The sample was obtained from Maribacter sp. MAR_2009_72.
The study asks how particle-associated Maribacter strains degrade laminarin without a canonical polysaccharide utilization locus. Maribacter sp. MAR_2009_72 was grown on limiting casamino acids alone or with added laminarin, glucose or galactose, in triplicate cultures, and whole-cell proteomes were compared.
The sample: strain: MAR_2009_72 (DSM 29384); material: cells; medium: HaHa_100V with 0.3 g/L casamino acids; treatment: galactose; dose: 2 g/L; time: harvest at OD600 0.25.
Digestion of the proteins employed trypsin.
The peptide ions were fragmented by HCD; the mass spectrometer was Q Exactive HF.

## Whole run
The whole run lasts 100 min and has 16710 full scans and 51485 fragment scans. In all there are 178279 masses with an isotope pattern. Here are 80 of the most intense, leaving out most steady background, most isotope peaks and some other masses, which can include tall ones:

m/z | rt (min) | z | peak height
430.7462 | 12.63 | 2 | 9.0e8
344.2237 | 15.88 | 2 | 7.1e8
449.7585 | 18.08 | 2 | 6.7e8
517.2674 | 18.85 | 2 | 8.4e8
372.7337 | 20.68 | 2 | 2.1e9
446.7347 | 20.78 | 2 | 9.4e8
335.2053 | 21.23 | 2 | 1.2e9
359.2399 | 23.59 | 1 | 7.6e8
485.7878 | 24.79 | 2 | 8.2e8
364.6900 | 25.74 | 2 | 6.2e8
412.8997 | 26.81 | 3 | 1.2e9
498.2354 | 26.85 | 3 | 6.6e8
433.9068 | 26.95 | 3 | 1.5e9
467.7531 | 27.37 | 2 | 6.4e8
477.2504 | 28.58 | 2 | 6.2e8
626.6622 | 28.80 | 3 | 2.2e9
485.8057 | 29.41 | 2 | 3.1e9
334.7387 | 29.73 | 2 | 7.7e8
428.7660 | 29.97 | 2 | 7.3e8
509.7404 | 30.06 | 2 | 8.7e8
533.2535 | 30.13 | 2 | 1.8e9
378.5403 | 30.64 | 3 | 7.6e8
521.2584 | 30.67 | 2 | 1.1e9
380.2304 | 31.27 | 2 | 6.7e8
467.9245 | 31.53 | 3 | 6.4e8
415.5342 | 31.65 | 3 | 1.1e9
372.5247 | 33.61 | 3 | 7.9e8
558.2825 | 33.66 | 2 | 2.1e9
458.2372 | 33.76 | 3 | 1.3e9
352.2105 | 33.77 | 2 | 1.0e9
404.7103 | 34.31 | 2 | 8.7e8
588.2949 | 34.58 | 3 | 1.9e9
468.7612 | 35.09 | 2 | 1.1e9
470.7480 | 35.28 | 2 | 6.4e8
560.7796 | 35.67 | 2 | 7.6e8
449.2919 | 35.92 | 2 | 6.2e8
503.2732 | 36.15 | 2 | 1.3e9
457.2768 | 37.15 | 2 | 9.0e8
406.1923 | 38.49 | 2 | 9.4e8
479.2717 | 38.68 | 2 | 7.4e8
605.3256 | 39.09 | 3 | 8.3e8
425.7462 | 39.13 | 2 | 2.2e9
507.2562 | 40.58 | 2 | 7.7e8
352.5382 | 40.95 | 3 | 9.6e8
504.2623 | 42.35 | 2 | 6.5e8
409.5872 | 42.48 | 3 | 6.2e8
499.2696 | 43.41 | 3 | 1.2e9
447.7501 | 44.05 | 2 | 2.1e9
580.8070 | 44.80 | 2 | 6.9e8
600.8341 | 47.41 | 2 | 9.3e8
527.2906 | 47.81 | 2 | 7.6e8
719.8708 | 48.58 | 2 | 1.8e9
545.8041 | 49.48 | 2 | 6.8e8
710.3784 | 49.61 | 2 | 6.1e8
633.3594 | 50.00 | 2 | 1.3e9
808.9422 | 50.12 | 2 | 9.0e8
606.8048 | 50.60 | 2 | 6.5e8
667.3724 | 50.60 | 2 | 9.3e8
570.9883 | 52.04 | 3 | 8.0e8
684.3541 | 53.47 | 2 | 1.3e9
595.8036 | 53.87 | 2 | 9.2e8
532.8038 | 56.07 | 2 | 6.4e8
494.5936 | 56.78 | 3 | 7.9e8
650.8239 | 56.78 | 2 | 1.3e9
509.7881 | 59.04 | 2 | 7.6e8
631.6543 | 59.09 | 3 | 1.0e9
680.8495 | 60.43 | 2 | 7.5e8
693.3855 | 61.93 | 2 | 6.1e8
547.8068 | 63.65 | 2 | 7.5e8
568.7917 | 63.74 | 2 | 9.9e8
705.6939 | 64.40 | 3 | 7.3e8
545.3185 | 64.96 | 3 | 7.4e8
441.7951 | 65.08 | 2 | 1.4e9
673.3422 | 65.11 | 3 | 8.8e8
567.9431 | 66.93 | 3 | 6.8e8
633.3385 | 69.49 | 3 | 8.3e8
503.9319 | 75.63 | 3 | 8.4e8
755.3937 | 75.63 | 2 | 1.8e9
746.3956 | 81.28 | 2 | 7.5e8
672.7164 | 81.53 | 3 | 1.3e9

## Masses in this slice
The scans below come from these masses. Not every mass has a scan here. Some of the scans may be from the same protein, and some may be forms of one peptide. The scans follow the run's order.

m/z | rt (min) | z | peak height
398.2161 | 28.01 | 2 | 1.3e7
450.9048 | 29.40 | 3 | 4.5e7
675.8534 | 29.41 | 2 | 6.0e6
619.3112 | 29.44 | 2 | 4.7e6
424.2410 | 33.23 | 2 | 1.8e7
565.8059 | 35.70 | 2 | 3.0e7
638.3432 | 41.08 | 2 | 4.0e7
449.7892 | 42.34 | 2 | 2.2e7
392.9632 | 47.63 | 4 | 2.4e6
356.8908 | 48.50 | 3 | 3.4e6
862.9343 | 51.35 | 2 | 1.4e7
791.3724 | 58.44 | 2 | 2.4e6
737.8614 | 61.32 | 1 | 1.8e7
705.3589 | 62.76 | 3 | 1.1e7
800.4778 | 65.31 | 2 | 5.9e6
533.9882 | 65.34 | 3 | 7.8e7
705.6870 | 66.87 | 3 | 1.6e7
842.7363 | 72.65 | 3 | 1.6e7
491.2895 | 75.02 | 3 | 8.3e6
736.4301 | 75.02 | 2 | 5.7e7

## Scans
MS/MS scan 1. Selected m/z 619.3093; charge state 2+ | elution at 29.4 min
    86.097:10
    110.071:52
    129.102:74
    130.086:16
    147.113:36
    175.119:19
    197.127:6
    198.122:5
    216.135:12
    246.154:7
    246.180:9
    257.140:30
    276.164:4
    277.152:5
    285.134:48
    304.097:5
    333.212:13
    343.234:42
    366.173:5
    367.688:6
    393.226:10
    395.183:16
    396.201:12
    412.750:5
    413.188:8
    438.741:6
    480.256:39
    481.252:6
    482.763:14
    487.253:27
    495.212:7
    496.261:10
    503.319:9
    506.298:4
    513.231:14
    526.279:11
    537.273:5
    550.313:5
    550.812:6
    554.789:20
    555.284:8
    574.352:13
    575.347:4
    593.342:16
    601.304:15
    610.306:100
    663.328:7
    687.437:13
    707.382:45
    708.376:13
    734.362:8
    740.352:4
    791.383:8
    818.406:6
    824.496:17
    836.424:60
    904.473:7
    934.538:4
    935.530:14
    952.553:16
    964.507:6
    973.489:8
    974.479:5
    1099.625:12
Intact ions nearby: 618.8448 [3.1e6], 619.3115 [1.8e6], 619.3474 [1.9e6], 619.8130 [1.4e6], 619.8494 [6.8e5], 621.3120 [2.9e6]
Likeliest peptide: EGSKENISFAR
Confidence: 0.99
Ion assignments:
    86.097:10 immonium L/I
    110.071:52 ?
    129.102:74 ?
    130.086:16 ?
    147.113:36 ?
    175.119:19 y1
    197.127:6 ?
    198.122:5 ?
    216.135:12 ?
    246.154:7 y2
    246.180:9 ?
    257.140:30 ?
    276.164:4 ?
    277.152:5 ?
    285.134:48 ?
    304.097:5 ?
    333.212:13 ?
    343.234:42 ?
    366.173:5 ?
    367.688:6 ?
    393.226:10 y3
    395.183:16 ?
    396.201:12 ?
    412.750:5 ?
    413.188:8 ?
    438.741:6 ?
    480.256:39 y4
    481.252:6 ?
    482.763:14 y8++
    487.253:27 ?
    495.212:7 ?
    496.261:10 ?
    503.319:9 ?
    506.298:4 ?
    513.231:14 b5-H2O
    526.279:11 y9++
    537.273:5 ?
    550.313:5 ?
    550.812:6 ?
    554.789:20 y10++
    555.284:8 ?
    574.352:13 ?
    575.347:4 ?
    593.342:16 y5
    601.304:15 ?
    610.306:100 prec-H2O++
    663.328:7 ?
    687.437:13 ?
    707.382:45 y6
    708.376:13 ?
    734.362:8 ?
    740.352:4 b7-H2O
    791.383:8 ?
    818.406:6 ?
    824.496:17 ?
    836.424:60 y7
    904.473:7 ?
    934.538:4 ?
    935.530:14 ?
    952.553:16 ?
    964.507:6 ?
    973.489:8 ?
    974.479:5 ?
    1099.625:12 ?

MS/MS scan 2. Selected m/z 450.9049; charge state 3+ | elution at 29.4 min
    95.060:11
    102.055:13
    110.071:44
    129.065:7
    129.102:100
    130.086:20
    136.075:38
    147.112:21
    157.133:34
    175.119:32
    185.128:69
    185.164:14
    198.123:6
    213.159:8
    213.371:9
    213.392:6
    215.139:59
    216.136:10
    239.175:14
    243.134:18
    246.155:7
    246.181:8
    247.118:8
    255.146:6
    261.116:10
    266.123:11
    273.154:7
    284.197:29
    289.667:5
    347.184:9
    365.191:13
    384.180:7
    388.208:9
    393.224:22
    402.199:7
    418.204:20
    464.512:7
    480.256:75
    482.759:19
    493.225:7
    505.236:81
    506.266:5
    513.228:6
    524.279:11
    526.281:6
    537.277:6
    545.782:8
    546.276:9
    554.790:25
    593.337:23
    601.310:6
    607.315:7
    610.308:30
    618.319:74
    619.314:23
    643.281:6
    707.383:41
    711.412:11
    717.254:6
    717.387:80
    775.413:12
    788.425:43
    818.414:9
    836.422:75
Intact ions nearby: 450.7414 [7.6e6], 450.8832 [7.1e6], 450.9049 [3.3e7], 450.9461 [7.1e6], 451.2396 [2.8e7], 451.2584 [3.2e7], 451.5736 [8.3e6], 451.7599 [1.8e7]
Compared with scan 1, the neutral mass is about 113.09 Da heavier. Shared peaks include scan 1's y3, y4, y5, y6, y7, y8++, y9++ and y10++.
Likeliest peptide: LEGSKENISFAR
Confidence: 0.99
Ion assignments:
    95.060:11 ?
    102.055:13 immonium E
    110.071:44 ?
    129.065:7 ?
    129.102:100 ?
    130.086:20 ?
    136.075:38 ?
    147.112:21 ?
    157.133:34 ?
    175.119:32 y1
    185.128:69 ?
    185.164:14 ?
    198.123:6 ?
    213.159:8 ?
    213.371:9 ?
    213.392:6 ?
    215.139:59 a2
    216.136:10 ?
    239.175:14 ?
    243.134:18 b2
    246.155:7 y2
    246.181:8 ?
    247.118:8 ?
    255.146:6 internal GSK-H2O
    261.116:10 ?
    266.123:11 ?
    273.154:7 internal GSK
    284.197:29 ?
    289.667:5 ?
    347.184:9 ?
    365.191:13 ?
    384.180:7 ?
    388.208:9 ?
    393.224:22 y3
    402.199:7 internal EGSK
    418.204:20 ?
    464.512:7 ?
    480.256:75 y4
    482.759:19 y8++
    493.225:7 ?
    505.236:81 ?
    506.266:5 ?
    513.228:6 ?
    524.279:11 ?
    526.281:6 y9++
    537.277:6 ?
    545.782:8 y10-H2O++
    546.276:9 y10-NH3++
    554.790:25 y10++
    593.337:23 y5
    601.310:6 ?
    607.315:7 ?
    610.308:30 y11-H2O++
    618.319:74 ?
    619.314:23 y11++
    643.281:6 ?
    707.383:41 y6
    711.412:11 ?
    717.254:6 ?
    717.387:80 ?
    775.413:12 ?
    788.425:43 ?
    818.414:9 y7-H2O
    836.422:75 y7
Probable second peptide in the scan: IAVLSGGER, 2+, precursor 451.26. Ions: 185.128 b2, 284.197 b3, 418.204 y4, 505.236 y5, 618.319 y6, 717.387 y7, 788.425 y8

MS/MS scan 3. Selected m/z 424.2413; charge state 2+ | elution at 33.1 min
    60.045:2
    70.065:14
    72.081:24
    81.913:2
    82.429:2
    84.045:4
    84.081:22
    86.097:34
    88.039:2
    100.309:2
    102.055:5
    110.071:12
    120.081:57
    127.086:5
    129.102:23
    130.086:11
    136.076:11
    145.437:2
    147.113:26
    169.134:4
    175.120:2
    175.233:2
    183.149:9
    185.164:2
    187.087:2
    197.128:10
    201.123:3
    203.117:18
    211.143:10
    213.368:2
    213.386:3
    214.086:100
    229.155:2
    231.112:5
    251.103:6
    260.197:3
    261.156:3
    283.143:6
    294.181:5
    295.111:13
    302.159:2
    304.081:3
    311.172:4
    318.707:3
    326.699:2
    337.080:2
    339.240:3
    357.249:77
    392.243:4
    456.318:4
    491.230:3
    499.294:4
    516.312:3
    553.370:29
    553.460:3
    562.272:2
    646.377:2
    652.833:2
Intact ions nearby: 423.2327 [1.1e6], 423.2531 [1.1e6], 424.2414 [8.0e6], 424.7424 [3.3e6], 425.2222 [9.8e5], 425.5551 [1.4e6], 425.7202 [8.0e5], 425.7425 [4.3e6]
Likeliest peptide: FM[Oxidation]PVPIK
Confidence: 0.99
Ion assignments:
    60.045:2 ?
    70.065:14 immonium P
    72.081:24 immonium V
    81.913:2 ?
    82.429:2 ?
    84.045:4 ?
    84.081:22 immonium K-NH3
    86.097:34 immonium L/I
    88.039:2 ?
    100.309:2 ?
    102.055:5 ?
    110.071:12 ?
    120.081:57 immonium F
    127.086:5 ?
    129.102:23 y1-H2O
    130.086:11 y1-NH3
    136.076:11 ?
    145.437:2 ?
    147.113:26 y1
    169.134:4 internal PV-CO
    175.120:2 ?
    175.233:2 ?
    183.149:9 internal PI-CO
    185.164:2 ?
    187.087:2 ?
    197.128:10 internal PV
    201.123:3 ?
    203.117:18 ?
    211.143:10 internal PI
    213.368:2 ?
    213.386:3 ?
    214.086:100 ?
    229.155:2 ?
    231.112:5 b2-CH4SO
    251.103:6 ?
    260.197:3 y2
    261.156:3 ?
    283.143:6 ?
    294.181:5 internal PVP
    295.111:13 b2
    302.159:2 ?
    304.081:3 ?
    311.172:4 ?
    318.707:3 ?
    326.699:2 ?
    337.080:2 ?
    339.240:3 y3-H2O
    357.249:77 y3
    392.243:4 prec-CH4SO++
    456.318:4 y4
    491.230:3 b4
    499.294:4 ?
    516.312:3 ?
    553.370:29 y5
    553.460:3 ?
    562.272:2 ?
    646.377:2 ?
    652.833:2 ?

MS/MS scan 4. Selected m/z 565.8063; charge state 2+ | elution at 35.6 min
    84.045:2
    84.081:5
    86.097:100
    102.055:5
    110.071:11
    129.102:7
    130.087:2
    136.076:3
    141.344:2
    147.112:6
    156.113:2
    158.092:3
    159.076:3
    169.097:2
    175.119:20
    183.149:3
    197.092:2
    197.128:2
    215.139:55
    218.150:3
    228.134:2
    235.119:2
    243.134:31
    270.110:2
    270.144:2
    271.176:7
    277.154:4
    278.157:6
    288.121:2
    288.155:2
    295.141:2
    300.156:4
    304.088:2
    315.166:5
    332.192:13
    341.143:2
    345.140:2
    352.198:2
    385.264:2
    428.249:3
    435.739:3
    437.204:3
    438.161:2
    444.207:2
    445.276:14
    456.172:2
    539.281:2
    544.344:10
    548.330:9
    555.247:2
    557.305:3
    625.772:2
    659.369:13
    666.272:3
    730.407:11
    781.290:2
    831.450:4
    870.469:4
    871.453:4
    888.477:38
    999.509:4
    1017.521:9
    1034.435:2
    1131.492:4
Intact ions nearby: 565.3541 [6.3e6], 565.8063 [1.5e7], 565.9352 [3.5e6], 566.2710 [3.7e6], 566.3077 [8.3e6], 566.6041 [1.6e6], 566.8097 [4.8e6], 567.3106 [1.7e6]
Likeliest peptide: IEGTADVLNAK
Confidence: 0.99
Ion assignments:
    84.045:2 immonium E-H2O
    84.081:5 immonium K-NH3
    86.097:100 immonium L/I
    102.055:5 immonium E
    110.071:11 ?
    129.102:7 y1-H2O
    130.087:2 y1-NH3
    136.076:3 ?
    141.344:2 ?
    147.112:6 y1
    156.113:2 ?
    158.092:3 ?
    159.076:3 internal GT
    169.097:2 ?
    175.119:20 ?
    183.149:3 ?
    197.092:2 ?
    197.128:2 ?
    215.139:55 a2
    218.150:3 y2
    228.134:2 internal LN
    235.119:2 ?
    243.134:31 b2
    270.110:2 internal EGT-H2O
    270.144:2 ?
    271.176:7 ?
    277.154:4 ?
    278.157:6 ?
    288.121:2 internal EGT
    288.155:2 ?
    295.141:2 ?
    300.156:4 b3
    304.088:2 ?
    315.166:5 y3-NH3
    332.192:13 y3
    341.143:2 ?
    345.140:2 internal GTAD
    352.198:2 ?
    385.264:2 ?
    428.249:3 y4-NH3
    435.739:3 y9-H2O++
    437.204:3 ?
    438.161:2 ?
    444.207:2 ?
    445.276:14 y4
    456.172:2 ?
    539.281:2 ?
    544.344:10 y5
    548.330:9 ?
    555.247:2 ?
    557.305:3 ?
    625.772:2 ?
    659.369:13 y6
    666.272:3 ?
    730.407:11 y7
    781.290:2 ?
    831.450:4 y8
    870.469:4 y9-H2O
    871.453:4 y9-NH3
    888.477:38 y9
    999.509:4 y10-H2O
    1017.521:9 y10
    1034.435:2 ?
    1131.492:4 ?
Probable second peptide in the scan: VNTIHPGPVDNDMMR, 3+, precursor 565.94. Ions: 175.119 y1, 666.272 y5, 781.290 y6, 1034.435 y9, 1131.492 y10

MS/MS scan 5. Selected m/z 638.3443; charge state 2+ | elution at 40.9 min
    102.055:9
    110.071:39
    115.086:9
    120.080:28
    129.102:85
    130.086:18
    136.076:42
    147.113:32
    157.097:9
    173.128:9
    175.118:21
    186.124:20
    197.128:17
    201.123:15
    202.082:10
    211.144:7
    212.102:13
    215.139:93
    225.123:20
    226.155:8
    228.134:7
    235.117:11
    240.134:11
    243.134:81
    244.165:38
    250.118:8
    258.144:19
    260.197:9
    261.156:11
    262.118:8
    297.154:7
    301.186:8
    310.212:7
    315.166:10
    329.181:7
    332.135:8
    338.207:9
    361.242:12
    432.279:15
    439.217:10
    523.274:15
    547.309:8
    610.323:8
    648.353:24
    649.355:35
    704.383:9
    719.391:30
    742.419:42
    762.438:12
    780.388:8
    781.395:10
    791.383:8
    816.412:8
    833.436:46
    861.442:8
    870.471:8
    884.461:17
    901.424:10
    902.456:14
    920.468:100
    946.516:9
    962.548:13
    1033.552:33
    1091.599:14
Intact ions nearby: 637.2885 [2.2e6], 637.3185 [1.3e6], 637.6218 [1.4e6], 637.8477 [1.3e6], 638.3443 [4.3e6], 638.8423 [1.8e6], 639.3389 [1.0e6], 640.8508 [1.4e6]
Likeliest peptide: ELISNATDATLK
Confidence: 0.99
Ion assignments:
    102.055:9 a1
    110.071:39 ?
    115.086:9 ?
    120.080:28 ?
    129.102:85 y1-H2O
    130.086:18 y1-NH3
    136.076:42 ?
    147.113:32 y1
    157.097:9 ?
    173.128:9 internal IS-CO
    175.118:21 ?
    186.124:20 ?
    197.128:17 ?
    201.123:15 internal IS
    202.082:10 internal SN
    211.144:7 ?
    212.102:13 ?
    215.139:93 a2
    225.123:20 b2-H2O
    226.155:8 ?
    228.134:7 ?
    235.117:11 ?
    240.134:11 ?
    243.134:81 b2
    244.165:38 ?
    250.118:8 ?
    258.144:19 ?
    260.197:9 y2
    261.156:11 ?
    262.118:8 ?
    297.154:7 ?
    301.186:8 ?
    310.212:7 ?
    315.166:10 ?
    329.181:7 ?
    332.135:8 ?
    338.207:9 b3-H2O
    361.242:12 y3
    432.279:15 y4
    439.217:10 ?
    523.274:15 ?
    547.309:8 y5
    610.323:8 b6-H2O
    648.353:24 y6
    649.355:35 ?
    704.383:9 ?
    719.391:30 y7
    742.419:42 ?
    762.438:12 ?
    780.388:8 ?
    781.395:10 ?
    791.383:8 ?
    816.412:8 y8-NH3
    833.436:46 y8
    861.442:8 ?
    870.471:8 ?
    884.461:17 ?
    901.424:10 ?
    902.456:14 y9-H2O
    920.468:100 y9
    946.516:9 ?
    962.548:13 ?
    1033.552:33 y10
    1091.599:14 ?
Probable second peptide in the scan: GKESLLPIYEK, 2+, precursor 638.86. Ions: 186.124 b2, 315.166 b3, 439.217 y3, 649.355 y5, 762.438 y6, 1091.599 y9

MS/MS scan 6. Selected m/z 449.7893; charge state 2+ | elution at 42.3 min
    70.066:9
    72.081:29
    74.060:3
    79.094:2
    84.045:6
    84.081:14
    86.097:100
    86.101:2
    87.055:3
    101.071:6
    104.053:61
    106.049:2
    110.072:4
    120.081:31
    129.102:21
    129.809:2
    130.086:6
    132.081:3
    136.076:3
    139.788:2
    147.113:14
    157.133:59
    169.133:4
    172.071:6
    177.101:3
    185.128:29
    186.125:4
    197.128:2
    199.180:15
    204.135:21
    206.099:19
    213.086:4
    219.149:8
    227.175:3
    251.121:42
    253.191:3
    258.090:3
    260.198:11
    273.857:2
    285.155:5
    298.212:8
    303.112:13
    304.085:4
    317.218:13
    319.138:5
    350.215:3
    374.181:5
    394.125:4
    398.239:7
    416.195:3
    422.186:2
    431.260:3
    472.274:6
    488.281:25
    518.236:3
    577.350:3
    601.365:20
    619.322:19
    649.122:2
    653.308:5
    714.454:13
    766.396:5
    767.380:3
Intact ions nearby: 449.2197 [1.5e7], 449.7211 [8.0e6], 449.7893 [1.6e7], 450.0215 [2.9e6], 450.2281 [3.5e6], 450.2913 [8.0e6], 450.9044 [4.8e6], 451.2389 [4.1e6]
Likeliest peptide: AIIIGNIGK
Confidence: 0.98
Ion assignments:
    70.066:9 ?
    72.081:29 ?
    74.060:3 ?
    79.094:2 ?
    84.045:6 ?
    84.081:14 immonium K-NH3
    86.097:100 immonium L/I
    86.101:2 ?
    87.055:3 immonium N
    101.071:6 ?
    104.053:61 ?
    106.049:2 ?
    110.072:4 ?
    120.081:31 ?
    129.102:21 y1-H2O
    129.809:2 ?
    130.086:6 y1-NH3
    132.081:3 ?
    136.076:3 ?
    139.788:2 ?
    147.113:14 y1
    157.133:59 a2
    169.133:4 ?
    172.071:6 internal GN
    177.101:3 ?
    185.128:29 b2
    186.125:4 y2-H2O
    197.128:2 ?
    199.180:15 internal II-CO
    204.135:21 y2
    206.099:19 ?
    213.086:4 ?
    219.149:8 ?
    227.175:3 internal II
    251.121:42 ?
    253.191:3 ?
    258.090:3 ?
    260.198:11 ?
    273.857:2 ?
    285.155:5 internal IGN
    298.212:8 b3
    303.112:13 ?
    304.085:4 ?
    317.218:13 y3
    319.138:5 ?
    350.215:3 ?
    374.181:5 ?
    394.125:4 ?
    398.239:7 internal IIGN
    416.195:3 ?
    422.186:2 ?
    431.260:3 y4
    472.274:6 ?
    488.281:25 y5
    518.236:3 ?
    577.350:3 ?
    601.365:20 y6
    619.322:19 ?
    649.122:2 ?
    653.308:5 ?
    714.454:13 y7
    766.396:5 ?
    767.380:3 ?

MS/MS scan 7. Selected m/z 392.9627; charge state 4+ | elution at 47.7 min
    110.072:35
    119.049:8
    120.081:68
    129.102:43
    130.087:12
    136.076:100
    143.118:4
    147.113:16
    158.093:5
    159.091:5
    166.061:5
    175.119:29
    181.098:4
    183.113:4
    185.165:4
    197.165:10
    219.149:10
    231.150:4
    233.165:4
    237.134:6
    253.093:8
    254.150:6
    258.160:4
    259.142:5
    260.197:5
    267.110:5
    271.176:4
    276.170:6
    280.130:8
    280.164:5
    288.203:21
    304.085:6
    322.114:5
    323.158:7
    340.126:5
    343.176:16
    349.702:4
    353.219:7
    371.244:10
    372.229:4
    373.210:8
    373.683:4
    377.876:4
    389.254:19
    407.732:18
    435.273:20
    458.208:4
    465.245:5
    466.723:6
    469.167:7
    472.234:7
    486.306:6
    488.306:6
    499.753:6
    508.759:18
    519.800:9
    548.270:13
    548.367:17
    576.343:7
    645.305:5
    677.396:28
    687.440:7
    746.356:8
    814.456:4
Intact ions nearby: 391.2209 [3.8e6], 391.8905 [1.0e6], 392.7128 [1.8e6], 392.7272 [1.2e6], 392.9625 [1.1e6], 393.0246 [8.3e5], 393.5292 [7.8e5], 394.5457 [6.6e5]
Likeliest peptide: KFLYSDHEIFLR picked at isotope +1
Confidence: 0.99
Ion assignments:
    110.072:35 immonium H
    119.049:8 ?
    120.081:68 immonium F
    129.102:43 ?
    130.087:12 ?
    136.076:100 immonium Y
    143.118:4 ?
    147.113:16 ?
    158.093:5 y1-NH3
    159.091:5 ?
    166.061:5 ?
    175.119:29 y1
    181.098:4 ?
    183.113:4 ?
    185.165:4 ?
    197.165:10 ?
    219.149:10 ?
    231.150:4 ?
    233.165:4 ?
    237.134:6 ?
    253.093:8 internal DH
    254.150:6 ?
    258.160:4 b2-H2O
    259.142:5 b2-NH3
    260.197:5 ?
    267.110:5 internal HE
    271.176:4 y2-NH3
    276.170:6 b2
    280.130:8 ?
    280.164:5 ?
    288.203:21 y2
    304.085:6 ?
    322.114:5 internal SDH-H2O
    323.158:7 ?
    340.126:5 internal SDH
    343.176:16 ?
    349.702:4 ?
    353.219:7 ?
    371.244:10 b3-H2O
    372.229:4 b3-NH3
    373.210:8 ?
    373.683:4 ?
    377.876:4 ?
    389.254:19 b3
    407.732:18 y6++
    435.273:20 y3
    458.208:4 ?
    465.245:5 y7++
    466.723:6 ?
    469.167:7 internal SDHE
    472.234:7 ?
    486.306:6 ?
    488.306:6 ?
    499.753:6 y8-H2O++
    508.759:18 y8++
    519.800:9 ?
    548.270:13 ?
    548.367:17 ?
    576.343:7 ?
    645.305:5 ?
    677.396:28 y5
    687.440:7 ?
    746.356:8 ?
    814.456:4 y6

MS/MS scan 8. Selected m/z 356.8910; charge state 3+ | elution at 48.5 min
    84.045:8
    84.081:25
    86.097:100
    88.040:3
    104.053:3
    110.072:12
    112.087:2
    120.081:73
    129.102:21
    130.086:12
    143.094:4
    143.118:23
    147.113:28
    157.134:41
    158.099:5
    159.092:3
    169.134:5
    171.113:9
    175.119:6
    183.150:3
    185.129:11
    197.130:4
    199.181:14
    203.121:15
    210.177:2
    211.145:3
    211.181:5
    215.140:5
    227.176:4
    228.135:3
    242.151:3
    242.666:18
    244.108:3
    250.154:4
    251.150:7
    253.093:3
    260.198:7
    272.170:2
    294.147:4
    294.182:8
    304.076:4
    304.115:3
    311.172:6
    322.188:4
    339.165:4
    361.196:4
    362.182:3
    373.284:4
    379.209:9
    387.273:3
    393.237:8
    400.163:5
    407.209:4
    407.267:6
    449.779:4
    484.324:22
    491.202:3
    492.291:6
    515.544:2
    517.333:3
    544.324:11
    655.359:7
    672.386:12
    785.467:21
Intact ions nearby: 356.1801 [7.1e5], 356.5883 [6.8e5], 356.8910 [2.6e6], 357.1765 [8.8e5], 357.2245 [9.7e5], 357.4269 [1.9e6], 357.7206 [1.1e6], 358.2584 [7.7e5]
Likeliest peptide: VAILQHLFK
Confidence: 0.99
Ion assignments:
    84.045:8 immonium Q-NH3
    84.081:25 immonium K-NH3
    86.097:100 immonium L/I
    88.040:3 ?
    104.053:3 ?
    110.072:12 immonium H
    112.087:2 ?
    120.081:73 immonium F
    129.102:21 y1-H2O
    130.086:12 y1-NH3
    143.094:4 ?
    143.118:23 a2
    147.113:28 y1
    157.134:41 internal AI-CO
    158.099:5 ?
    159.092:3 ?
    169.134:5 ?
    171.113:9 b2
    175.119:6 ?
    183.150:3 ?
    185.129:11 internal AI
    197.130:4 ?
    199.181:14 internal IL-CO
    203.121:15 ?
    210.177:2 ?
    211.145:3 ?
    211.181:5 ?
    215.140:5 ?
    227.176:4 internal IL
    228.135:3 ?
    242.151:3 internal LQ
    242.666:18 ?
    244.108:3 ?
    250.154:4 ?
    251.150:7 internal HL
    253.093:3 ?
    260.198:7 ?
    272.170:2 ?
    294.147:4 ?
    294.182:8 y2
    304.076:4 ?
    304.115:3 ?
    311.172:6 ?
    322.188:4 ?
    339.165:4 ?
    361.196:4 ?
    362.182:3 ?
    373.284:4 ?
    379.209:9 internal LQH
    387.273:3 ?
    393.237:8 y6++
    400.163:5 ?
    407.209:4 ?
    407.267:6 y3
    449.779:4 y7++
    484.324:22 ?
    491.202:3 ?
    492.291:6 internal ILQH
    515.544:2 ?
    517.333:3 ?
    544.324:11 y4
    655.359:7 y5-NH3
    672.386:12 y5
    785.467:21 y6

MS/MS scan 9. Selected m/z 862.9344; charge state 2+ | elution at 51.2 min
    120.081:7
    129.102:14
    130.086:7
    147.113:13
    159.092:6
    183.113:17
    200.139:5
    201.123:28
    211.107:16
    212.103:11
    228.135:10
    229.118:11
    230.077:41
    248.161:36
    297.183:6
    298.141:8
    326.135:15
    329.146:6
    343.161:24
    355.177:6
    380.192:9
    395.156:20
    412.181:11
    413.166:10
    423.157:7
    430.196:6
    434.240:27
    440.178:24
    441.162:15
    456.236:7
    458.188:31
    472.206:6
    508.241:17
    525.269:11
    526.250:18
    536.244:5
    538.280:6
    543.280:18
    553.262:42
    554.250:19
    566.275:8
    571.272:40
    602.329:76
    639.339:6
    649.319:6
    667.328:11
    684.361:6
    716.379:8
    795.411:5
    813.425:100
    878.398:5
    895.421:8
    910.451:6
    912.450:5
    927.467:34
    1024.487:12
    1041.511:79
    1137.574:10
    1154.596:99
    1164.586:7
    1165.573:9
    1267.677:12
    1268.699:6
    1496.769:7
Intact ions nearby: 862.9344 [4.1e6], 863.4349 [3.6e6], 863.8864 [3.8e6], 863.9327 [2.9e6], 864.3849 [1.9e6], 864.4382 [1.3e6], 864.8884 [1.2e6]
Likeliest peptide: EVDNIINNPNPAWTK
Confidence: 0.99
Ion assignments:
    120.081:7 ?
    129.102:14 y1-H2O
    130.086:7 y1-NH3
    147.113:13 y1
    159.092:6 immonium W
    183.113:17 ?
    200.139:5 internal NI-CO
    201.123:28 a2
    211.107:16 b2-H2O
    212.103:11 internal NP
    228.135:10 internal NI
    229.118:11 b2
    230.077:41 internal DN
    248.161:36 y2
    297.183:6 ?
    298.141:8 ?
    326.135:15 b3-H2O
    329.146:6 internal VDN
    343.161:24 internal DNI
    355.177:6 internal PAW
    380.192:9 internal PNPA
    395.156:20 ?
    412.181:11 ?
    413.166:10 ?
    423.157:7 ?
    430.196:6 a4
    434.240:27 y3
    440.178:24 b4-H2O
    441.162:15 b4-NH3
    456.236:7 ?
    458.188:31 b4
    472.206:6 ?
    508.241:17 ?
    525.269:11 ?
    526.250:18 ?
    536.244:5 ?
    538.280:6 ?
    543.280:18 a5
    553.262:42 b5-H2O
    554.250:19 b5-NH3
    566.275:8 internal PNPAW
    571.272:40 b5
    602.329:76 y5
    639.339:6 ?
    649.319:6 ?
    667.328:11 b6-NH3
    684.361:6 b6
    716.379:8 y6
    795.411:5 y7-H2O
    813.425:100 y7
    878.398:5 ?
    895.421:8 b8-NH3
    910.451:6 ?
    912.450:5 b8
    927.467:34 y8
    1024.487:12 y9-NH3
    1041.511:79 y9
    1137.574:10 y10-NH3
    1154.596:99 y10
    1164.586:7 ?
    1165.573:9 ?
    1267.677:12 y11
    1268.699:6 ?
    1496.769:7 ?

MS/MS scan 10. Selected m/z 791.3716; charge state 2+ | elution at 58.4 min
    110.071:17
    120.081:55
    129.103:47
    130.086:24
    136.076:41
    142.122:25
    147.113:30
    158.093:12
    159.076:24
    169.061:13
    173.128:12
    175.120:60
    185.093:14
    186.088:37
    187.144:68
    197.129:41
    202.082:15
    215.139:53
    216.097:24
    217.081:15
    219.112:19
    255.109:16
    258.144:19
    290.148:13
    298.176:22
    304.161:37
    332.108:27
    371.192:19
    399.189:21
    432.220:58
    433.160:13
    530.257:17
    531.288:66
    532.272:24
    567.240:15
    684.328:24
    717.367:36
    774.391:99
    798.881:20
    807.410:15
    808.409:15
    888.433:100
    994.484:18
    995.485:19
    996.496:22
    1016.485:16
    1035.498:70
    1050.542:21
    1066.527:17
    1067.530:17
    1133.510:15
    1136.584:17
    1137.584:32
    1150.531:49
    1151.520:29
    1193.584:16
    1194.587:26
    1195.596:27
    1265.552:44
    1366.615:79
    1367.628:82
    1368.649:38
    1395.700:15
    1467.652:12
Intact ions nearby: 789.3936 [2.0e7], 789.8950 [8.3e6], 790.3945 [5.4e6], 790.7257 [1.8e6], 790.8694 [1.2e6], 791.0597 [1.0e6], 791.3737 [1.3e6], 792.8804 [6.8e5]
Likeliest peptide: ITTDDFNGWVQER picked at isotope +1
Confidence: 0.99
Ion assignments:
    110.071:17 ?
    120.081:55 immonium F
    129.103:47 ?
    130.086:24 ?
    136.076:41 ?
    142.122:25 ?
    147.113:30 ?
    158.093:12 y1-NH3
    159.076:24 ?
    169.061:13 ?
    173.128:12 ?
    175.120:60 y1
    185.093:14 ?
    186.088:37 ?
    187.144:68 a2
    197.129:41 b2-H2O
    202.082:15 ?
    215.139:53 b2
    216.097:24 ?
    217.081:15 internal TD
    219.112:19 ?
    255.109:16 ?
    258.144:19 ?
    290.148:13 ?
    298.176:22 b3-H2O
    304.161:37 y2
    332.108:27 internal TDD
    371.192:19 ?
    399.189:21 ?
    432.220:58 y3
    433.160:13 internal TTDD
    530.257:17 ?
    531.288:66 y4
    532.272:24 ?
    567.240:15 ?
    684.328:24 ?
    717.367:36 y5
    774.391:99 y6
    798.881:20 ?
    807.410:15 ?
    808.409:15 ?
    888.433:100 y7
    994.484:18 ?
    995.485:19 ?
    996.496:22 ?
    1016.485:16 ?
    1035.498:70 y8
    1050.542:21 ?
    1066.527:17 ?
    1067.530:17 ?
    1133.510:15 y9-NH3
    1136.584:17 ?
    1137.584:32 ?
    1150.531:49 y9
    1151.520:29 ?
    1193.584:16 ?
    1194.587:26 ?
    1195.596:27 ?
    1265.552:44 y10
    1366.615:79 y11
    1367.628:82 y11 13C
    1368.649:38 ?
    1395.700:15 ?
    1467.652:12 y12

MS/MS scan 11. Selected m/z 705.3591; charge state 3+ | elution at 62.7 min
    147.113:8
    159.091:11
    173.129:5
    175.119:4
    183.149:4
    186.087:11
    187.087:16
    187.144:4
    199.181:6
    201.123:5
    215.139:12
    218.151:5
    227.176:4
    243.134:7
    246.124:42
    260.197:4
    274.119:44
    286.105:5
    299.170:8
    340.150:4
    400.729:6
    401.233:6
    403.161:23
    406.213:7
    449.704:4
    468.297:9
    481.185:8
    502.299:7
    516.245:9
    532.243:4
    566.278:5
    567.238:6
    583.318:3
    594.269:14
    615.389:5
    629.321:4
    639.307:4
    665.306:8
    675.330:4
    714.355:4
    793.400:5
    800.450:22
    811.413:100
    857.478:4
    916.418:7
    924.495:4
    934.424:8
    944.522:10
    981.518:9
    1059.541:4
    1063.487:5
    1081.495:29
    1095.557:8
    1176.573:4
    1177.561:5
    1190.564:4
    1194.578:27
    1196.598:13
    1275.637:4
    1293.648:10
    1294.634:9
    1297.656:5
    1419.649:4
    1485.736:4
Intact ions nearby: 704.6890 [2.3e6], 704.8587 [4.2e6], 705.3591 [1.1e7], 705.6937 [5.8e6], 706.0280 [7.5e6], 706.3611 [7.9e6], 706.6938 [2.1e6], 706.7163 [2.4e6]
Likeliest peptide: SWELLSTTTNGIPMDHIAK
Confidence: 0.99
Ion assignments:
    147.113:8 y1
    159.091:11 immonium W
    173.129:5 ?
    175.119:4 ?
    183.149:4 ?
    186.087:11 ?
    187.087:16 ?
    187.144:4 ?
    199.181:6 internal LL-CO
    201.123:5 y2-NH3
    215.139:12 internal EL-CO
    218.151:5 y2
    227.176:4 internal LL
    243.134:7 internal EL
    246.124:42 a2
    260.197:4 ?
    274.119:44 b2
    286.105:5 ?
    299.170:8 ?
    340.150:4 ?
    400.729:6 ?
    401.233:6 ?
    403.161:23 b3
    406.213:7 y7++
    449.704:4 ?
    468.297:9 y4
    481.185:8 internal PMDH
    502.299:7 ?
    516.245:9 b4
    532.243:4 ?
    566.278:5 ?
    567.238:6 ?
    583.318:3 y5
    594.269:14 internal PMDHI
    615.389:5 ?
    629.321:4 b5
    639.307:4 ?
    665.306:8 internal PMDHIA
    675.330:4 ?
    714.355:4 y6
    793.400:5 y7-H2O
    800.450:22 ?
    811.413:100 y7
    857.478:4 ?
    916.418:7 ?
    924.495:4 y8
    934.424:8 ?
    944.522:10 ?
    981.518:9 y9
    1059.541:4 ?
    1063.487:5 ?
    1081.495:29 ?
    1095.557:8 y10
    1176.573:4 ?
    1177.561:5 ?
    1190.564:4 b11
    1194.578:27 ?
    1196.598:13 y11
    1275.637:4 ?
    1293.648:10 ?
    1294.634:9 ?
    1297.656:5 y12
    1419.649:4 ?
    1485.736:4 y14

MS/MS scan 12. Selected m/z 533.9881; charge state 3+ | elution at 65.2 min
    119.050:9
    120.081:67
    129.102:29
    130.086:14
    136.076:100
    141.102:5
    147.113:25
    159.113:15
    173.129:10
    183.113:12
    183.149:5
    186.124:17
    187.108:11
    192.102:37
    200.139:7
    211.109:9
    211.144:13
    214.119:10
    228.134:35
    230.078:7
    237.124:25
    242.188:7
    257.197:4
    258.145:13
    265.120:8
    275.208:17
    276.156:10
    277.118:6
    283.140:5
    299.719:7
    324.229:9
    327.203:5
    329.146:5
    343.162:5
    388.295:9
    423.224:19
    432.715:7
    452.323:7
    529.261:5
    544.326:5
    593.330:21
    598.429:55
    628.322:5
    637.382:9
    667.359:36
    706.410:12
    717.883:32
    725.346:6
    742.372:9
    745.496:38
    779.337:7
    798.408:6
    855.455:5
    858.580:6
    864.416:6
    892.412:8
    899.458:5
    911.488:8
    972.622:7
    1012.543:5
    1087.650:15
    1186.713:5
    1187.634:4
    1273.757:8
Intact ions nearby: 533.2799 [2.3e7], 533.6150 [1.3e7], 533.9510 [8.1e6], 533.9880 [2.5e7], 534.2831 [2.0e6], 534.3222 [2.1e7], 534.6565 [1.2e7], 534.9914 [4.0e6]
Likeliest peptide: INVSVDNIFPLIKK
Confidence: 0.99
Ion assignments:
    119.050:9 ?
    120.081:67 immonium F
    129.102:29 y1-H2O
    130.086:14 y1-NH3
    136.076:100 ?
    141.102:5 ?
    147.113:25 y1
    159.113:15 ?
    173.129:10 ?
    183.113:12 ?
    183.149:5 ?
    186.124:17 ?
    187.108:11 ?
    192.102:37 ?
    200.139:7 a2
    211.109:9 b2-NH3
    211.144:13 ?
    214.119:10 ?
    228.134:35 b2
    230.078:7 ?
    237.124:25 ?
    242.188:7 ?
    257.197:4 y2-H2O
    258.145:13 ?
    265.120:8 ?
    275.208:17 y2
    276.156:10 ?
    277.118:6 ?
    283.140:5 ?
    299.719:7 y5++
    324.229:9 internal PLI
    327.203:5 b3
    329.146:5 internal VDN
    343.162:5 internal DNI
    388.295:9 y3
    423.224:19 ?
    432.715:7 ?
    452.323:7 internal PLIK
    529.261:5 ?
    544.326:5 y9++
    593.330:21 ?
    598.429:55 y5
    628.322:5 b6
    637.382:9 y11++
    667.359:36 ?
    706.410:12 ?
    717.883:32 ?
    725.346:6 b7-NH3
    742.372:9 b7
    745.496:38 y6
    779.337:7 ?
    798.408:6 ?
    855.455:5 b8
    858.580:6 y7
    864.416:6 ?
    892.412:8 ?
    899.458:5 ?
    911.488:8 ?
    972.622:7 y8
    1012.543:5 ?
    1087.650:15 y9
    1186.713:5 y10
    1187.634:4 ?
    1273.757:8 y11
Probable second peptide in the scan: YTADRDGILGIFEK, 3+, precursor 533.28. Ions: 265.120 b2, 276.156 y2, 423.224 y3, 593.330 y5, 706.410 y6, 779.337 b7, 892.412 b8

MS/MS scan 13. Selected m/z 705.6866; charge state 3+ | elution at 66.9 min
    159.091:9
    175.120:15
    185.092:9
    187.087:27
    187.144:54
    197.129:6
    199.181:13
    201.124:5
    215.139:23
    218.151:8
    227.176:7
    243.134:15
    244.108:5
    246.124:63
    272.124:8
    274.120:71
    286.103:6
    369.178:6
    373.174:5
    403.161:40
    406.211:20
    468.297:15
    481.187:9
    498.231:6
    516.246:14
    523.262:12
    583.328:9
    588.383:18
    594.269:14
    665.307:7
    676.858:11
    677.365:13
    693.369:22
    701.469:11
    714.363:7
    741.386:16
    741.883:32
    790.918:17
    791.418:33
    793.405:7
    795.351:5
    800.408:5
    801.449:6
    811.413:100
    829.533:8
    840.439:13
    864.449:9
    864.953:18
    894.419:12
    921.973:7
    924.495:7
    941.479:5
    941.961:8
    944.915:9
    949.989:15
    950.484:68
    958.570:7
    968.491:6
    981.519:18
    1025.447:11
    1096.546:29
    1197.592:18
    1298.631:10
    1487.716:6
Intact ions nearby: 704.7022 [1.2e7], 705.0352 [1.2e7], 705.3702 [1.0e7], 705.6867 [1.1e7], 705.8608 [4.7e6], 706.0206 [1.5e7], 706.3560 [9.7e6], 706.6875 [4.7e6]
Compared with scan 11, the neutral mass is about 0.98 Da heavier. Recurring here: that scan's y2, y4, y5, y6, y7, y7++, y8 and y9. Shifted by that mass: that scan's y10 to 1096.546, y11 to 1197.592, y12 to 1298.631.
Likeliest peptide: SWELLSTTTN[Deamidated]GIPMDHIAK
Confidence: 0.99
Ion assignments:
    159.091:9 immonium W
    175.120:15 ?
    185.092:9 ?
    187.087:27 ?
    187.144:54 ?
    197.129:6 ?
    199.181:13 internal LL-CO
    201.124:5 y2-NH3
    215.139:23 internal EL-CO
    218.151:8 y2
    227.176:7 internal LL
    243.134:15 internal EL
    244.108:5 ?
    246.124:63 a2
    272.124:8 ?
    274.120:71 b2
    286.103:6 ?
    369.178:6 ?
    373.174:5 ?
    403.161:40 b3
    406.211:20 y7++
    468.297:15 y4
    481.187:9 internal PMDH
    498.231:6 b4-H2O
    516.246:14 b4
    523.262:12 ?
    583.328:9 y5
    588.383:18 ?
    594.269:14 internal PMDHI
    665.307:7 internal PMDHIA
    676.858:11 ?
    677.365:13 ?
    693.369:22 ?
    701.469:11 ?
    714.363:7 y6
    741.386:16 ?
    741.883:32 ?
    790.918:17 ?
    791.418:33 ?
    793.405:7 y7-H2O
    795.351:5 ?
    800.408:5 y15++
    801.449:6 ?
    811.413:100 y7
    829.533:8 ?
    840.439:13 ?
    864.449:9 ?
    864.953:18 ?
    894.419:12 ?
    921.973:7 ?
    924.495:7 y8
    941.479:5 ?
    941.961:8 ?
    944.915:9 ?
    949.989:15 ?
    950.484:68 ?
    958.570:7 ?
    968.491:6 ?
    981.519:18 y9
    1025.447:11 ?
    1096.546:29 y10
    1197.592:18 y11
    1298.631:10 y12
    1487.716:6 ?

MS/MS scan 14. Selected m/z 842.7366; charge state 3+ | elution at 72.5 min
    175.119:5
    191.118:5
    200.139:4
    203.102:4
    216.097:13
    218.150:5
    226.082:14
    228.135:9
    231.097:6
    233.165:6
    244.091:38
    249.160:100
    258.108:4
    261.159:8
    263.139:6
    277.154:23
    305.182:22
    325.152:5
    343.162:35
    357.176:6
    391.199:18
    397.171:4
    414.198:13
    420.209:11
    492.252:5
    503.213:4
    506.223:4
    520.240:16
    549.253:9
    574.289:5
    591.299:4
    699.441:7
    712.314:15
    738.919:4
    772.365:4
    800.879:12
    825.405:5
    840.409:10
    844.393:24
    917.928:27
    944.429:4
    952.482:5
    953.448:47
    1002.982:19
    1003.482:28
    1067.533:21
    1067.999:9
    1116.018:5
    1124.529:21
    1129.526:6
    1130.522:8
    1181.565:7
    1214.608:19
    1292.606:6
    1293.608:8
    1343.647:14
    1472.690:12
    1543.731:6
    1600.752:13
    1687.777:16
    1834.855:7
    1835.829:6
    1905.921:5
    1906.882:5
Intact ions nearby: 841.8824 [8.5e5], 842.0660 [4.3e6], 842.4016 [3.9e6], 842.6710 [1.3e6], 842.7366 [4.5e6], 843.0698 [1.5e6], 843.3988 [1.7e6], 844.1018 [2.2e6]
Likeliest peptide: YINEVAFSGAEEFLNKYEDSAK picked at isotope +2
Confidence: 0.99
Ion assignments:
    175.119:5 ?
    191.118:5 ?
    200.139:4 y2-H2O
    203.102:4 ?
    216.097:13 internal SGA
    218.150:5 y2
    226.082:14 internal NE-H2O
    228.135:9 internal IN
    231.097:6 ?
    233.165:6 internal FL-CO
    244.091:38 internal NE
    249.160:100 a2
    258.108:4 internal GAE
    261.159:8 internal FL
    263.139:6 ?
    277.154:23 b2
    305.182:22 y3
    325.152:5 internal NEV-H2O
    343.162:35 internal NEV
    357.176:6 internal INE
    391.199:18 b3
    397.171:4 ?
    414.198:13 internal NEVA
    420.209:11 y4
    492.252:5 ?
    503.213:4 b4-NH3
    506.223:4 ?
    520.240:16 b4
    549.253:9 y5
    574.289:5 ?
    591.299:4 ?
    699.441:7 ?
    712.314:15 y6
    738.919:4 ?
    772.365:4 y13++
    800.879:12 y14++
    825.405:5 ?
    840.409:10 y7
    844.393:24 y15++
    917.928:27 y16++
    944.429:4 ?
    952.482:5 ?
    953.448:47 y17++
    1002.982:19 y18++
    1003.482:28 y18++ 13C
    1067.533:21 y9
    1067.999:9 ?
    1116.018:5 y20-NH3++
    1124.529:21 y20++
    1129.526:6 ?
    1130.522:8 ?
    1181.565:7 ?
    1214.608:19 y10
    1292.606:6 ?
    1293.608:8 ?
    1343.647:14 y11
    1472.690:12 y12
    1543.731:6 y13
    1600.752:13 y14
    1687.777:16 y15
    1834.855:7 y16
    1835.829:6 ?
    1905.921:5 ?
    1906.882:5 ?

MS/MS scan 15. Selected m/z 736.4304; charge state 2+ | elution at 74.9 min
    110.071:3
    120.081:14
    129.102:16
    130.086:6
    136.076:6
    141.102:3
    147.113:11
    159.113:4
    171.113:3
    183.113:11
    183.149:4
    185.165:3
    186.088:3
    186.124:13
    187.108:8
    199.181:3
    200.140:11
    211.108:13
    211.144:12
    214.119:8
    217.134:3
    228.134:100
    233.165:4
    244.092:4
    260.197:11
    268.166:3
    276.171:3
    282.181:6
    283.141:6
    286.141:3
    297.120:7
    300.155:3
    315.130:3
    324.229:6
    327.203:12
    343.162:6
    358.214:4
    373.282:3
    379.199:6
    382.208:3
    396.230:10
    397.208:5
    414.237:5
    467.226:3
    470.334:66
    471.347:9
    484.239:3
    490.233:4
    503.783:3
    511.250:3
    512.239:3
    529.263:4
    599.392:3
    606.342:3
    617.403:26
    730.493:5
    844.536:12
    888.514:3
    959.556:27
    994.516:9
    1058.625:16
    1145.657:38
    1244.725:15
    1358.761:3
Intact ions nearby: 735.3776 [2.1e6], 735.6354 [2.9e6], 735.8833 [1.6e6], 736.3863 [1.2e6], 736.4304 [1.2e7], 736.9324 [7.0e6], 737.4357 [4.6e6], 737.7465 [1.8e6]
Relative to scan 12, the neutral mass is about 128.10 Da lighter. Recurring here: that scan's b2, b3 and y1. Shifted by that mass: that scan's y3 to 260.197 (y2 here), y5 to 470.334 (y4 here), y6 to 617.403 (y5 here), y7 to 730.493 (y6 here), y8 to 844.536 (y7 here).
Likeliest peptide: INVSVDNIFPLIK
Confidence: 0.99
Ion assignments:
    110.071:3 ?
    120.081:14 immonium F
    129.102:16 y1-H2O
    130.086:6 y1-NH3
    136.076:6 ?
    141.102:3 ?
    147.113:11 y1
    159.113:4 internal VS-CO
    171.113:3 ?
    183.113:11 ?
    183.149:4 internal PL-CO
    185.165:3 ?
    186.088:3 ?
    186.124:13 internal NV-CO
    187.108:8 internal VS
    199.181:3 ?
    200.140:11 a2
    211.108:13 b2-NH3
    211.144:12 internal PL
    214.119:8 internal NV
    217.134:3 ?
    228.134:100 b2
    233.165:4 ?
    244.092:4 ?
    260.197:11 y2
    268.166:3 ?
    276.171:3 ?
    282.181:6 ?
    283.141:6 ?
    286.141:3 ?
    297.120:7 ?
    300.155:3 ?
    315.130:3 ?
    324.229:6 internal PLI
    327.203:12 b3
    343.162:6 internal DNI
    358.214:4 internal IFP
    373.282:3 y3
    379.199:6 ?
    382.208:3 ?
    396.230:10 ?
    397.208:5 b4-NH3
    414.237:5 b4
    467.226:3 ?
    470.334:66 y4
    471.347:9 ?
    484.239:3 ?
    490.233:4 internal DNIF
    503.783:3 ?
    511.250:3 ?
    512.239:3 ?
    529.263:4 ?
    599.392:3 ?
    606.342:3 ?
    617.403:26 y5
    730.493:5 y6
    844.536:12 y7
    888.514:3 ?
    959.556:27 y8
    994.516:9 ?
    1058.625:16 y9
    1145.657:38 y10
    1244.725:15 y11
    1358.761:3 y12

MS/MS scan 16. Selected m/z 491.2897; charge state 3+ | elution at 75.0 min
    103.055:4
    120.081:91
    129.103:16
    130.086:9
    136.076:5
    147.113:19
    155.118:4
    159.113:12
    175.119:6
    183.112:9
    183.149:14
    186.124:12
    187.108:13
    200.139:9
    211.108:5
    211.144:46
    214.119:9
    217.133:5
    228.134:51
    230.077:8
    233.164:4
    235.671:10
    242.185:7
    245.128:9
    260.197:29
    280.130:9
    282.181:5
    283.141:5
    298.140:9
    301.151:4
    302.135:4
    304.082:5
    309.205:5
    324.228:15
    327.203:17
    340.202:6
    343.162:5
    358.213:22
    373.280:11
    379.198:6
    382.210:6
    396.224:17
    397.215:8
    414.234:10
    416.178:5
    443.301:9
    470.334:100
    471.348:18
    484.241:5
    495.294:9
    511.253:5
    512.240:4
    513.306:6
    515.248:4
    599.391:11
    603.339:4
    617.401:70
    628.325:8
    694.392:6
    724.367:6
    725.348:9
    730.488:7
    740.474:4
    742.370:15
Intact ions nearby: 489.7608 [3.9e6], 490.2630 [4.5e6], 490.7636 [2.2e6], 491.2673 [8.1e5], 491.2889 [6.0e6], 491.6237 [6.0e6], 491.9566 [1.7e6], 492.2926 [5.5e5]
The same neutral mass as scan 15, in a different charge state and at about the same time. The peaks in common include scan 15's b3, b4, y1, y2, y3, y4, y5 and y6.
Likeliest peptide: INVSVDNIFPLIK
Confidence: 0.99
Ion assignments:
    103.055:4 ?
    120.081:91 immonium F
    129.103:16 y1-H2O
    130.086:9 y1-NH3
    136.076:5 ?
    147.113:19 y1
    155.118:4 ?
    159.113:12 internal VS-CO
    175.119:6 ?
    183.112:9 ?
    183.149:14 internal PL-CO
    186.124:12 internal NV-CO
    187.108:13 internal VS
    200.139:9 a2
    211.108:5 b2-NH3
    211.144:46 internal PL
    214.119:9 internal NV
    217.133:5 internal FP-CO
    228.134:51 b2
    230.077:8 internal DN
    233.164:4 ?
    235.671:10 y4++
    242.185:7 y2-H2O
    245.128:9 internal FP
    260.197:29 y2
    280.130:9 ?
    282.181:5 ?
    283.141:5 internal NVS-H2O
    298.140:9 ?
    301.151:4 internal NVS
    302.135:4 internal SVD
    304.082:5 ?
    309.205:5 y5++
    324.228:15 internal PLI
    327.203:17 b3
    340.202:6 ?
    343.162:5 internal DNI
    358.213:22 internal IFP
    373.280:11 y3
    379.198:6 ?
    382.210:6 ?
    396.224:17 b4-H2O
    397.215:8 ?
    414.234:10 b4
    416.178:5 internal SVDN
    443.301:9 ?
    470.334:100 y4
    471.348:18 ?
    484.241:5 ?
    495.294:9 b5-H2O
    511.253:5 ?
    512.240:4 ?
    513.306:6 b5
    515.248:4 ?
    599.391:11 ?
    603.339:4 ?
    617.401:70 y5
    628.325:8 b6
    694.392:6 ?
    724.367:6 b7-H2O
    725.348:9 b7-NH3
    730.488:7 y6
    740.474:4 ?
    742.370:15 b7

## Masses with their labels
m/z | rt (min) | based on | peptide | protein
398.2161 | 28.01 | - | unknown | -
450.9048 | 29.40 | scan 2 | LEGSKENISFAR | a variant or close relative of Molecular chaperone HtpG (A0A223V7Y8)
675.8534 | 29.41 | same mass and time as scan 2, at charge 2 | LEGSKENISFAR | a variant or close relative of Molecular chaperone HtpG (A0A223V7Y8)
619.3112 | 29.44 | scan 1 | EGSKENISFAR | a variant or close relative of Molecular chaperone HtpG (A0A223V7Y8)
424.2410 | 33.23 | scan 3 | FM[Oxidation]PVPIK | Molecular chaperone HtpG (A0A223V7Y8)
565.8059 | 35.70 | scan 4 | IEGTADVLNAK | -
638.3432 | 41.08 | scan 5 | ELISNATDATLK | Molecular chaperone HtpG (A0A223V7Y8)
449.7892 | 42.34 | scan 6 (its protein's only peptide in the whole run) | AIIIGNIGK | Uncharacterized protein (A0A223VA30) (rests on one peptide)
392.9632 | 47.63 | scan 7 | KFLYSDHEIFLR picked at isotope +1 | Molecular chaperone HtpG (A0A223V7Y8)
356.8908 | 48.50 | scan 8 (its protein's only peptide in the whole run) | VAILQHLFK | Transcriptional regulator, ArsR family (A0A1H4R8A3) (rests on one peptide)
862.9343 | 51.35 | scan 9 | EVDNIINNPNPAWTK | a variant or close relative of Molecular chaperone HtpG (A0A223V7Y8)
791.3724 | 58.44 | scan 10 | ITTDDFNGWVQER picked at isotope +1 | -
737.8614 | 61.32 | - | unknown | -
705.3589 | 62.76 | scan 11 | SWELLSTTTNGIPMDHIAK | -
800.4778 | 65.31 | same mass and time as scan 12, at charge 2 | INVSVDNIFPLIKK | Molecular chaperone HtpG (A0A223V7Y8)
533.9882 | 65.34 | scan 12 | INVSVDNIFPLIKK | Molecular chaperone HtpG (A0A223V7Y8)
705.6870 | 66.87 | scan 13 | SWELLSTTTN[Deamidated]GIPMDHIAK | -
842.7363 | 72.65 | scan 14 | YINEVAFSGAEEFLNKYEDSAK picked at isotope +2 | Molecular chaperone HtpG (A0A223V7Y8)
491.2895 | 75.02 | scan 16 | INVSVDNIFPLIK | Molecular chaperone HtpG (A0A223V7Y8)
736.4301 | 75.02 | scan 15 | INVSVDNIFPLIK | Molecular chaperone HtpG (A0A223V7Y8)

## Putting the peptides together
- Scans 1, 2, 3, 5, 7, 9, 12, 14, 15 and 16: 9 peptides of Molecular chaperone HtpG (CJ263_14560, A0A223V7Y8, Maribacter cobaltidurans) or of its close relatives.